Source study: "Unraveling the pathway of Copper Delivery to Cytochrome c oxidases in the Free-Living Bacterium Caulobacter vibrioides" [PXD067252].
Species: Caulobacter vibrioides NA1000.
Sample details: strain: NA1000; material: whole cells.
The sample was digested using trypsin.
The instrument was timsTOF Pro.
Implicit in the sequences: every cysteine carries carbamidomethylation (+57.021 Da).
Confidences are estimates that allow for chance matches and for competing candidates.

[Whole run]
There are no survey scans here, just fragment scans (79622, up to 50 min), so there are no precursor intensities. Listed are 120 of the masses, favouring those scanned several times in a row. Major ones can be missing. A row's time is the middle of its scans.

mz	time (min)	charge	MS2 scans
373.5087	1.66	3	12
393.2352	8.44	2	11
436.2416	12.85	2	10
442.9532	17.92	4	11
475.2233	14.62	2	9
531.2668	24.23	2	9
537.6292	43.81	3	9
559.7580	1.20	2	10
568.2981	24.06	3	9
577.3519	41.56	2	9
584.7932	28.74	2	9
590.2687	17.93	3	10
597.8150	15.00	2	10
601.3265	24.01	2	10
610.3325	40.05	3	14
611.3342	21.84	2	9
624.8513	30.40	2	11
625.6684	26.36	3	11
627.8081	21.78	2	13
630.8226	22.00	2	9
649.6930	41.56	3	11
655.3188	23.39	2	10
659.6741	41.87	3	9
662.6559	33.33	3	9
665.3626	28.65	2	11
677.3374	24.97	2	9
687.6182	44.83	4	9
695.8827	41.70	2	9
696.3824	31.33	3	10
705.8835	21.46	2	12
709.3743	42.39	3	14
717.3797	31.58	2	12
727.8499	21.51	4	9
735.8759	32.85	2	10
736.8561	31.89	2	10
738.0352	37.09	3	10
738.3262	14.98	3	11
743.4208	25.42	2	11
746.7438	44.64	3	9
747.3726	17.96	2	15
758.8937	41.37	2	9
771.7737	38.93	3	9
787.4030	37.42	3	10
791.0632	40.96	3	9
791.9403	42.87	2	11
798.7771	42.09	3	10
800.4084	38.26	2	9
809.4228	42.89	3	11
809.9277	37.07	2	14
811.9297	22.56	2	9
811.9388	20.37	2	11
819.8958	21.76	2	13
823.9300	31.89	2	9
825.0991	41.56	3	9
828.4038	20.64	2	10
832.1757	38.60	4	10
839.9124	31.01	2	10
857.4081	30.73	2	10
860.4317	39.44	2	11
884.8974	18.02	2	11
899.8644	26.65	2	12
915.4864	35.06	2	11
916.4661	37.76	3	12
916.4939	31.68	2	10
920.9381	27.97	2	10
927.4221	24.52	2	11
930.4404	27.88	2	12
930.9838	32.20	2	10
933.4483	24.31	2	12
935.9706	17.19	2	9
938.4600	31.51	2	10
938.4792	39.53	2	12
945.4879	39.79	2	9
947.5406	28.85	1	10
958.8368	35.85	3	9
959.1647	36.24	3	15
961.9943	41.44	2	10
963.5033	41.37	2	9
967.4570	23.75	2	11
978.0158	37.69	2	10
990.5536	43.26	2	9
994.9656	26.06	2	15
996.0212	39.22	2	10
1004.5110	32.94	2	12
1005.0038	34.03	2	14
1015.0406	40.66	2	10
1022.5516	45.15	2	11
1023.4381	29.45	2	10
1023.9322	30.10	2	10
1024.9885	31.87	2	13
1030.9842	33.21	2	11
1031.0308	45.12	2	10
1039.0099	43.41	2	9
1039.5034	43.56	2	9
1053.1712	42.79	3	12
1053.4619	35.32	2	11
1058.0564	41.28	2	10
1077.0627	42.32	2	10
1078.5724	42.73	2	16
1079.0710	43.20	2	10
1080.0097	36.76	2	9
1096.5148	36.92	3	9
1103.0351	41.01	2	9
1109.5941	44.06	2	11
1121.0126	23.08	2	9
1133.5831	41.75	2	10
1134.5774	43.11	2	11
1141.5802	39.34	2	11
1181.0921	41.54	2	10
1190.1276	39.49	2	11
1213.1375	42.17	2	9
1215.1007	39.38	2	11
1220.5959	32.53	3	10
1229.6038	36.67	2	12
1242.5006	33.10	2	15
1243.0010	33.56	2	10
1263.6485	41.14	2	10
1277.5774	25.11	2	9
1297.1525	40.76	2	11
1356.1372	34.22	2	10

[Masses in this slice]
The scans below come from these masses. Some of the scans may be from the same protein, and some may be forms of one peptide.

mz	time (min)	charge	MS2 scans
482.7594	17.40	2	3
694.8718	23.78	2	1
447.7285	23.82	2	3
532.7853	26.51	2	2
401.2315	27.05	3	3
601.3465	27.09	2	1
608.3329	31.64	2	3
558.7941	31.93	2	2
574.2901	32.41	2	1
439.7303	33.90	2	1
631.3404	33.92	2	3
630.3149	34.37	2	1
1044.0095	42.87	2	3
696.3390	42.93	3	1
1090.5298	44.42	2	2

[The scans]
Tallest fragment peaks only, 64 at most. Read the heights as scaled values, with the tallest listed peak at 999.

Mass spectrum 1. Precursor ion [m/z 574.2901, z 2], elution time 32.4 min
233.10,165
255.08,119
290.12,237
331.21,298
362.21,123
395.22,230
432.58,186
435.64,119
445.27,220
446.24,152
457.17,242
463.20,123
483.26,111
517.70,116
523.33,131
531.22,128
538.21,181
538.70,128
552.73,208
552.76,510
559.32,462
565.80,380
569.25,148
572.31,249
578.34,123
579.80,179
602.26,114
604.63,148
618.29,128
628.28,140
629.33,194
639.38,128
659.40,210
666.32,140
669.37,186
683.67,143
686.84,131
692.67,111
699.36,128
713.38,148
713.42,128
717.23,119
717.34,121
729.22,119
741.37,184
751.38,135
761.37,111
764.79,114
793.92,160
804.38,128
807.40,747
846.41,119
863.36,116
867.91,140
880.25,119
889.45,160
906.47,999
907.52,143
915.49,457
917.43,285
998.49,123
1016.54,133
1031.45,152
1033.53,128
Peak assignments: y3 +VGR (331.21); y4 +D (446.24); y5 +L (559.32); y9 (915.49); y10 +T (1016.54); b2 +MT (233.10); b3 +G (290.12)
Proposed sequence: MTGAEVLDVGR
P(correct): 99%
Protein: Flagellar biosynthetic protein FliQ (fliQ, Q45974)

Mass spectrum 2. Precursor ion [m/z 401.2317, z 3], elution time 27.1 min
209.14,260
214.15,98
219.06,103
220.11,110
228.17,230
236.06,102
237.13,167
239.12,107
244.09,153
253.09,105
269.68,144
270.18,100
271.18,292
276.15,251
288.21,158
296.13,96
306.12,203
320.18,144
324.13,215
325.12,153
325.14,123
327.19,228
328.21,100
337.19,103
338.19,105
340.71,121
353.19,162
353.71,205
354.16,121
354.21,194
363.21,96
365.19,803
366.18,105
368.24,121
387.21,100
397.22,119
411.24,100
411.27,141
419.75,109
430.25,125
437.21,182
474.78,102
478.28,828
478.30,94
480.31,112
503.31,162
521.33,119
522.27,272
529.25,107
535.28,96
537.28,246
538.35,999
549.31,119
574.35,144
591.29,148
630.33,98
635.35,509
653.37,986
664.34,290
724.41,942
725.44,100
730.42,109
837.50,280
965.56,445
Peak assignments: y2 +LR (288.21); y4 +HI (538.35); y4++ (269.68); y5 +D (653.37); y5++ (327.19); y6 +A (724.41); y7 +L (837.50); y9 +GA (965.56); b2 +HV (237.13); b4 +GA (365.19); b5 +L (478.28); b6 +A (549.31); b7 +D (664.34); y2-NH3 (271.18); y4-NH3 (521.33); y6-H2O++ (353.71); b3-H2O (276.15); a2 (209.14); int(ADH) (324.13); int(DHI) (366.18); int(LADH) (437.21)
Proposed sequence: HVGALADHILR
P(correct): 99%
Protein: Ribosomal silencing factor RsfS (rsfS, A0A0H3CCI2)

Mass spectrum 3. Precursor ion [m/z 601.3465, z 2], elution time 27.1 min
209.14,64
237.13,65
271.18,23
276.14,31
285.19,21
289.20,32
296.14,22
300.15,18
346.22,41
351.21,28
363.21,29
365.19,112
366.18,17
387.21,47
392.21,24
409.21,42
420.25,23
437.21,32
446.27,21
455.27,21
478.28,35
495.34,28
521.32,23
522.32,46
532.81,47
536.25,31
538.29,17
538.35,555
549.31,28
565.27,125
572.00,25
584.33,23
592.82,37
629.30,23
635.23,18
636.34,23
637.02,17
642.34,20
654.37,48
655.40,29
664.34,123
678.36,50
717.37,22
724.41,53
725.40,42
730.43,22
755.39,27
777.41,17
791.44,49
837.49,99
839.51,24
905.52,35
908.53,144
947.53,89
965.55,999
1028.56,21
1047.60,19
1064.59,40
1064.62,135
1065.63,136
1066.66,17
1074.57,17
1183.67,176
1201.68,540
The same neutral mass as scan 2, in a different charge state and at about the same time. The peaks in common include scan 2's b4, b5, b6, b7, y4, y6, y7 and y9.
Peak assignments: y4 (538.35); y6 +AD (724.41); y7 +L (837.49); y8 +A (908.53); y9 +G (965.55); y10 +V (1064.62); y10++ (532.81); b2 +HV (237.13); b4 +GA (365.19); b5 +L (478.28); b6 +A (549.31); b7 +D (664.34); y2-NH3 (271.18); y4-NH3 (521.32); y5-NH3 (636.34); y9-H2O (947.53); y10-NH3 (1047.60); b3-H2O (276.14); a2 (209.14); prec-NH3++ (592.82); prec (1201.68); int(DHI) (366.18); int(LADH) (437.21); y10 13C (1065.63)
Proposed sequence: HVGALADHILR
P(correct): 99%
Protein: Ribosomal silencing factor RsfS (rsfS, A0A0H3CCI2)

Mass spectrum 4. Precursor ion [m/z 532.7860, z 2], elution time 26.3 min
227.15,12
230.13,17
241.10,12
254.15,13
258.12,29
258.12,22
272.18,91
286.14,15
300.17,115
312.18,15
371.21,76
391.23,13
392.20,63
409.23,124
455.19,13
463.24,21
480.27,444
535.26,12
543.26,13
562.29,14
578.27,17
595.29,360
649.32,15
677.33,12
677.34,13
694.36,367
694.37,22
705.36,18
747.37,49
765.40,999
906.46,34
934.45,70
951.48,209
Peak assignments: y2 +HR (312.18); y3 +P (409.23); y4 +A (480.27); y5 +D (595.29); y6 +V (694.36); y7 +A (765.40); y8 +W (951.48); b2 +IW (300.17); b3 +A (371.21); y3-NH3 (392.20); y4-NH3 (463.24); y5-NH3 (578.27); y6-NH3 (677.34); y8-NH3 (934.45); a2 (272.18); int(WA-CO) (230.13); int(WA) (258.12); int(AVD) (286.14)
Proposed sequence: IWAVDAPHR
P(correct): 99%
Protein: Ribosomal silencing factor RsfS (rsfS, A0A0H3CCI2)

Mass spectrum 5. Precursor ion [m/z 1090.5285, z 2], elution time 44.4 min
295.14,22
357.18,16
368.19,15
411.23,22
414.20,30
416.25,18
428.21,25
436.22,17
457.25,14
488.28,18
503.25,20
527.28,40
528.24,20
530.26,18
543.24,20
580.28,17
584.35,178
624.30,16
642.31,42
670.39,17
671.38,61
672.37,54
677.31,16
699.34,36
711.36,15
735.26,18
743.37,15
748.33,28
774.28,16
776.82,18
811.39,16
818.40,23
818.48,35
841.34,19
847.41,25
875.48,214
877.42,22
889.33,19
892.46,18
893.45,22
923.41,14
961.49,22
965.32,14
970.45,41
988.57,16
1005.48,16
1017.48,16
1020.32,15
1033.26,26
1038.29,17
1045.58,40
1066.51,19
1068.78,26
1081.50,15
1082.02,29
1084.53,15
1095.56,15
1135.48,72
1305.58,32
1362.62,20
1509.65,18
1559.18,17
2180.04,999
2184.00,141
Peak assignments: y5 (584.35); y6 +S (671.38); y8 +GF (875.48); y9 +I (988.57); y10 +G (1045.58); y19++ (1005.48); b4 (357.18); b5 +A (428.21); b6 +V (527.28); b7 +D (642.31); b8 +G (699.34); b11 +FCE (1135.48); b13 +GI (1305.58); b14 +G (1362.62); b15 +F (1509.65); b7-H2O (624.30); prec-H2O++ (1081.50); prec-NH3++ (1082.02); prec (2180.04)
Proposed sequence: GLADAVDGFCEGIGFSPAQIR
P(correct): 99%
Protein: Imidazolonepropionase (hutI, B8H2S2)

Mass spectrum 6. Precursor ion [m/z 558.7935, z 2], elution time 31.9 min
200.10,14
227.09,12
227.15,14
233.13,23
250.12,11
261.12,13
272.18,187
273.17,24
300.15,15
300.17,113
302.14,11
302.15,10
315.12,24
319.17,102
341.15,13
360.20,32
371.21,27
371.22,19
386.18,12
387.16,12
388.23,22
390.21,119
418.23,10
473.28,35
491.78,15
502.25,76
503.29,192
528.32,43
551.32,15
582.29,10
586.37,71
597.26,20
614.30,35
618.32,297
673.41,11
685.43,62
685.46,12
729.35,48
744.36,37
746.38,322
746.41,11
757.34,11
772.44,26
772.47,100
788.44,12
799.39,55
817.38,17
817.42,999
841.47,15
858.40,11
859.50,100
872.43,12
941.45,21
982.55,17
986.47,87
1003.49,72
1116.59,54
Peak assignments: y3 +GSR (319.17); y4 +A (390.21); y5 +L (503.29); y6 +D (618.32); y7 +Q (746.38); y8 +A (817.42); y9 +W (1003.49); y9++ (502.25); b2 +LW (300.17); b3 +A (371.21); b5 +QD (614.30); y7-NH3 (729.35); y9-NH3 (986.47); b5-NH3 (597.26); a2 (272.18); prec (1116.59); int(DLA) (300.15); int(WAQ) (386.18)
Proposed sequence: LWAQDLAGSR
P(correct): 99%
Protein: Argininosuccinate lyase (argH, Q9A683)

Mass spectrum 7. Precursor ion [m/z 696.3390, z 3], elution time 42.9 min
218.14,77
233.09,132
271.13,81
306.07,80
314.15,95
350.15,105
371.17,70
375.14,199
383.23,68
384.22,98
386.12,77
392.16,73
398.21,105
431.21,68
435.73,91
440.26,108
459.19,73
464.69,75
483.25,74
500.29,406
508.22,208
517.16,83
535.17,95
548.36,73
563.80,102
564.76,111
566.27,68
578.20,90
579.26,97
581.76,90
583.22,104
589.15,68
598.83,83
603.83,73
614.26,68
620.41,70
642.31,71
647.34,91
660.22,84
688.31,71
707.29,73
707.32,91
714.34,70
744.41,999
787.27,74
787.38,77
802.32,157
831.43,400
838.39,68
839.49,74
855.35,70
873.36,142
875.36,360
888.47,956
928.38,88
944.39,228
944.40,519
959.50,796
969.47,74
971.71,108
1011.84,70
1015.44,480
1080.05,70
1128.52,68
Peak assignments: y4 (500.29); y6 +PF (744.41); y7 +S (831.43); y8 +G (888.47); y9 +A (959.50); b3 +MNE (375.14); b7 (802.32); b8 +A (873.36); b9 +A (944.40); b10 +A (1015.44); b11 +L (1128.52); y4-NH3 (483.25); y8-H2O++ (435.73); y11-NH3++ (563.80); y12-H2O++ (598.83); y19-H2O++ (969.47); b4-H2O (517.16); b8-H2O (855.35)
Proposed sequence: MNECPLGAAALAGSPFPIDR
P(correct): 99%
Protein: Argininosuccinate lyase (argH, Q9A683)

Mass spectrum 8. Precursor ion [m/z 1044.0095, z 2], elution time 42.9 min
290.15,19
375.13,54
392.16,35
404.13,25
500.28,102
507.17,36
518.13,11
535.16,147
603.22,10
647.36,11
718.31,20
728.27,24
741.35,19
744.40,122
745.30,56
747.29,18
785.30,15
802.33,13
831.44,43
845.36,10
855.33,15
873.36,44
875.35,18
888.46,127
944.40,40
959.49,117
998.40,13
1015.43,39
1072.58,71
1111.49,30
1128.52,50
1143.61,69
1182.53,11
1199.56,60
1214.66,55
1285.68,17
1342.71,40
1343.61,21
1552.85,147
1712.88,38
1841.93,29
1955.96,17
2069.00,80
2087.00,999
The same neutral mass as scan 7, at another charge and at about the same time. Shared peaks include scan 7's b9, b10, b11, y4, y6, y7, y8 and y9.
Peak assignments: y2 +DR (290.15); y4 +PI (500.28); y5 +F (647.36); y6 +P (744.40); y7 +S (831.44); y8 +G (888.46); y9 +A (959.49); y10 +L (1072.58); y11 +A (1143.61); y12 +A (1214.66); y13 +A (1285.68); y14 +G (1342.71); y16 +PL (1552.85); y17 +C (1712.88); y18 +E (1841.93); y19 +N (1955.96); b3 +MNE (375.13); b4 +C (535.16); b6 +PL (745.30); b7 +G (802.33); b8 +A (873.36); b9 +A (944.40); b10 +A (1015.43); b11 +L (1128.52); b12 +A (1199.56); b14 +GS (1343.61); b4-NH3 (518.13); b6-NH3 (728.27); b7-NH3 (785.30); b10-NH3 (998.40); b11-NH3 (1111.49); b12-NH3 (1182.53); a4 (507.17); a8 (845.36); prec (2087.00); int(NEC) (404.13)
Proposed sequence: MNECPLGAAALAGSPFPIDR
P(correct): 99%
Protein: Argininosuccinate lyase (argH, Q9A683)

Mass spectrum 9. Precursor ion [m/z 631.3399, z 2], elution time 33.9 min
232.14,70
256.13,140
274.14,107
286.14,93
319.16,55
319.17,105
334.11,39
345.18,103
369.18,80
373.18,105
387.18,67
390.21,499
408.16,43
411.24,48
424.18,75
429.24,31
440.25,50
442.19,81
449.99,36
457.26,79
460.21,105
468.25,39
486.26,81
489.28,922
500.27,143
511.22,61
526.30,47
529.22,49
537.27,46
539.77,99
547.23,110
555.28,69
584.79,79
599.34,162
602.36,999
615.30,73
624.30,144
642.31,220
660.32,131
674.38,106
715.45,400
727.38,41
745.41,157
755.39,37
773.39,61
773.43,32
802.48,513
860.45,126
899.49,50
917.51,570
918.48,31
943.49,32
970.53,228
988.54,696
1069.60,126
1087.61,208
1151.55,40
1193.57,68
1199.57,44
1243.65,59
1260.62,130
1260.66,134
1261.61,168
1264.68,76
Peak assignments: y2 +GR (232.14); y3 +S (319.17); y4 +A (390.21); y5 +V (489.28); y6 +I (602.36); y7 +L (715.45); y8 +S (802.48); y9 +D (917.51); y10 +A (988.54); y11 +V (1087.61); b3 +SSV (274.14); b4 +A (345.18); b5 +D (460.21); b6 +S (547.23); b7 +L (660.32); b8 +I (773.39); b10 +VA (943.49); y4-NH3 (373.18); y9-H2O (899.49); y10-H2O (970.53); y10-NH3++ (486.26); y11-H2O (1069.60); b3-H2O (256.13); b5-H2O (442.19); b6-H2O (529.22); b7-H2O (642.31); b8-H2O (755.39); a8 (745.41); int(VAD) (286.14); int(DSLI) (429.24)
Proposed sequence: SSVADSLIVASGR
P(correct): 99%
Protein: Ribosomal silencing factor RsfS (rsfS, A0A0H3CCI2)

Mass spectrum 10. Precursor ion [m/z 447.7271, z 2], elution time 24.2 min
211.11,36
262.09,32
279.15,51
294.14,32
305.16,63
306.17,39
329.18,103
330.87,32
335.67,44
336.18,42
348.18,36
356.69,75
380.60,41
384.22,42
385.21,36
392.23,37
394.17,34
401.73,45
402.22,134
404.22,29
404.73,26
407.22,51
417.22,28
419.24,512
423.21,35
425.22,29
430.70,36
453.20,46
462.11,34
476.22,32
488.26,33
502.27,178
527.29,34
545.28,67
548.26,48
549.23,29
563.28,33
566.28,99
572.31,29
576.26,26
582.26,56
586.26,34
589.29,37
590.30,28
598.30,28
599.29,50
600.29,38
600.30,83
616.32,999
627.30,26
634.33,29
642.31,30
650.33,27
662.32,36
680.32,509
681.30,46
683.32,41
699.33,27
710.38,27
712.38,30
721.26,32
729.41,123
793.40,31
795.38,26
Peak assignments: y3 +PFR (419.24); y4 +M(+15.99) (566.28); y5 +N (680.32); y6 +L (793.40); b3 +TLN (329.18); b4 +M(+15.99) (476.22); y2-NH3 (305.16); y3-NH3 (402.22); y4-CH4SO (502.27); y5-CH4SO (616.32); y6-CH4SO (729.41)
Proposed sequence: TLNM(+15.99)PFR
P(correct): 99%
Protein: Argininosuccinate lyase (argH, Q9A683)

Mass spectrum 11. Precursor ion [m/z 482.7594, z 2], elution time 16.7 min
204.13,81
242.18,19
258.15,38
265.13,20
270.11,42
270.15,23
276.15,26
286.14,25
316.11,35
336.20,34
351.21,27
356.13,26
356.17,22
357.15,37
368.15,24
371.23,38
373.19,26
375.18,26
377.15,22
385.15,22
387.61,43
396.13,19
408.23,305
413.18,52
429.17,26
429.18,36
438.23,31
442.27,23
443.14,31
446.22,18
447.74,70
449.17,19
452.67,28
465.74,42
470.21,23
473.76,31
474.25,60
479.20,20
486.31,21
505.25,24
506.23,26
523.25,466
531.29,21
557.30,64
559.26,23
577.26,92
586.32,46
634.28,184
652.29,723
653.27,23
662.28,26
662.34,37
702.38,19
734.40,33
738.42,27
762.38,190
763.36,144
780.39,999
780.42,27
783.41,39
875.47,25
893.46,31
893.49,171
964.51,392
Peak assignments: y2 +GK (204.13); y3 +F (351.21); y4 +G (408.23); y5 +N(+0.98) (523.25); y6 +E (652.29); y7 +K (780.39); y8 +L (893.46); b4 (442.27); b5 +N(+0.98) (557.30); y5-NH3 (506.23); y6-H2O (634.28); y7-H2O (762.38); y7-NH3 (763.36); y8-H2O (875.47); y8-H2O++ (438.23); b5-H2O++ (270.15); prec-H2O++ (473.76); prec-NH3++ (474.25); prec (964.51); int(KE) (258.15); int(N(+0.98)GFG) (377.15); int(EN(+0.98)GF) (449.17)
Proposed sequence: ALKEN(+0.98)GFGK
P(correct): 99%
Protein: Ribosomal silencing factor RsfS (rsfS, A0A0H3CCI2)

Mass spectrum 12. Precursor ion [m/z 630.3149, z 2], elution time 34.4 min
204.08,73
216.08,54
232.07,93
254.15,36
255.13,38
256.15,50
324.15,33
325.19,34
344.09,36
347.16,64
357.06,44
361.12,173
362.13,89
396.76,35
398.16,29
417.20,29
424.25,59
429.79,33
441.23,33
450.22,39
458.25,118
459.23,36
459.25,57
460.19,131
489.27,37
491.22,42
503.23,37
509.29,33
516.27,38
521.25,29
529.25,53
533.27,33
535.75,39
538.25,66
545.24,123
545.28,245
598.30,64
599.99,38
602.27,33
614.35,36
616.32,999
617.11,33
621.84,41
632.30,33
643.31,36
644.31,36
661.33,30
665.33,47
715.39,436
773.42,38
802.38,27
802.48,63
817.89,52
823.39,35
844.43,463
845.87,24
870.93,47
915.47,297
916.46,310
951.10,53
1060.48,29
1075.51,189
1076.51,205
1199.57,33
Peak assignments: y3 +WPR (458.25); y4 +S (545.28); y5 +A (616.32); y6 +V (715.39); y7 +E (844.43); y8 +A (915.47); y9 +C (1075.51); y9++ (538.25); b5 (545.24); b6 +V (644.31); b8 +AS (802.38); y3-NH3 (441.23); y5-H2O (598.30); y9-H2O++ (529.25); int(CAE) (361.12); int(CAEV) (460.19); y9 13C (1076.51)
Proposed sequence: AICAEVASWPR
P(correct): 99%
Protein: PSK-family transcription factor (CCNA_00676, A0A0H3C609)

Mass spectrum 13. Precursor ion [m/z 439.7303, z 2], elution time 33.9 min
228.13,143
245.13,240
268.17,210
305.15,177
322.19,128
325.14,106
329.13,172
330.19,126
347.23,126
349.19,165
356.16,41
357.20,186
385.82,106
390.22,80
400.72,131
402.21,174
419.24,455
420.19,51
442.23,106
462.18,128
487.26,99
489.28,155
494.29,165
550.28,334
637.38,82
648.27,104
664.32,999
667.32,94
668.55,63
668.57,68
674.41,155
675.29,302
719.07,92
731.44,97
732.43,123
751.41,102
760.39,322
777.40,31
Compared with scan 10, the neutral mass is about 15.99 Da lighter. Recurring here: scan 10's y3. Shifted by that mass: scan 10's y4 to 550.28, y5 to 664.32, y6 to 777.40.
Peak assignments: y2 +FR (322.19); y3 +P (419.24); y4 +M (550.28); y5 +N (664.32); y6 +L (777.40); y3-NH3 (402.21); y6-NH3 (760.39)
Proposed sequence: TLNMPFR
P(correct): 99%
Protein: Argininosuccinate lyase (argH, Q9A683)

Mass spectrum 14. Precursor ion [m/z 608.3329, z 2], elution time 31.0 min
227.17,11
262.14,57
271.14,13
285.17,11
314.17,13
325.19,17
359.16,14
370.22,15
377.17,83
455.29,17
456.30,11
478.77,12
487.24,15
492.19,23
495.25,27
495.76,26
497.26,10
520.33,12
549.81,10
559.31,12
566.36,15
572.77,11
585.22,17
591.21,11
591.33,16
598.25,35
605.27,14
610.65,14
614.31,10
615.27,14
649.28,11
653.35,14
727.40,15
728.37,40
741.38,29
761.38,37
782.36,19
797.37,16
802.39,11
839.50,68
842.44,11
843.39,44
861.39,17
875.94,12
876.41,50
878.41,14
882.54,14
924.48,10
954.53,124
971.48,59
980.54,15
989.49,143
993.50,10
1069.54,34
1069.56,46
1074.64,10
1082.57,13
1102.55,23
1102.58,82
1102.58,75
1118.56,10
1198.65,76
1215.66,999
Peak assignments: y2 +DK (262.14); y3 +D (377.17); y4 +D (492.19); y5 +L (605.27); y6 +R (761.38); y7 +D (876.41); y8 +L (989.49); y8++ (495.25); y9 +I (1102.58); b2 +LI (227.17); b4 +LD (455.29); b7 +RLD (839.50); b8 +D (954.53); b9 +D (1069.56); y3-H2O (359.16); y8-H2O (971.48); prec (1215.66)
Proposed sequence: LILDRLDDDK
P(correct): 99%
Protein: Ribosomal silencing factor RsfS (rsfS, A0A0H3CCI2)

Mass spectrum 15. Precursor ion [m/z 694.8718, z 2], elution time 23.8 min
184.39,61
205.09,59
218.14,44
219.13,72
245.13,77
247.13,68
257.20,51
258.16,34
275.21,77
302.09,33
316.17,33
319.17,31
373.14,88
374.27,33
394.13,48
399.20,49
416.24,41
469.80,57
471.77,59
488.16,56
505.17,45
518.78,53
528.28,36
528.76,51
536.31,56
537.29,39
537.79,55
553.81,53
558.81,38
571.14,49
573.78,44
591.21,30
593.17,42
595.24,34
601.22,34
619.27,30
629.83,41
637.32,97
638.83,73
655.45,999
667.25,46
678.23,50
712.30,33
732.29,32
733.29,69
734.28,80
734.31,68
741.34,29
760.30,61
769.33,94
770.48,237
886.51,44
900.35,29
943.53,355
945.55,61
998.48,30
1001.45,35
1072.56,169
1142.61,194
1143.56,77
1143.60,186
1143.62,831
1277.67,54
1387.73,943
Peak assignments: -
Proposed sequence: unassigned
Seems to contain ions of: IMAEGDDPALVKK (2+), giving b2 (245.13); b3 (316.17); y6 (655.45); b7 (732.29); y7 (770.48); y11 (1142.61)

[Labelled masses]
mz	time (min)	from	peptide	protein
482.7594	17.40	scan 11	ALKEN(+0.98)GFGK	rsfS
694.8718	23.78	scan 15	unlabelled	-
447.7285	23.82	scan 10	TLNM(+15.99)PFR	argH
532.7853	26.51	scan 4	IWAVDAPHR	rsfS
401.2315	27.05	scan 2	HVGALADHILR	rsfS
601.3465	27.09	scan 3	HVGALADHILR	rsfS
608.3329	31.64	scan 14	LILDRLDDDK	rsfS
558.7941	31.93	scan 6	LWAQDLAGSR	argH
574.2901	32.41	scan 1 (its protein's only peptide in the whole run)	MTGAEVLDVGR	fliQ (rests on one peptide)
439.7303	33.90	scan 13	TLNMPFR	argH
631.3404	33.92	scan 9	SSVADSLIVASGR	rsfS
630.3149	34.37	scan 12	AICAEVASWPR	PSK-family transcription factor (A0A0H3C609)
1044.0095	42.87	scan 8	MNECPLGAAALAGSPFPIDR	argH
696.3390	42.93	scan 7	MNECPLGAAALAGSPFPIDR	argH
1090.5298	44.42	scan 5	GLADAVDGFCEGIGFSPAQIR	hutI

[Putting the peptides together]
- Scans 2, 3, 4, 9, 11 and 14: 5 peptides of Ribosomal silencing factor RsfS (rsfS, A0A0H3CCI2). These scans cover residues 37-46, 59-71, 75-94 and 131-139 of its 143 residues.
- Scans 6, 7, 8, 10 and 13: 3 peptides of Argininosuccinate lyase (argH, Q9A683). These scans cover residues 27-36, 187-206 and 374-380 of its 455 residues.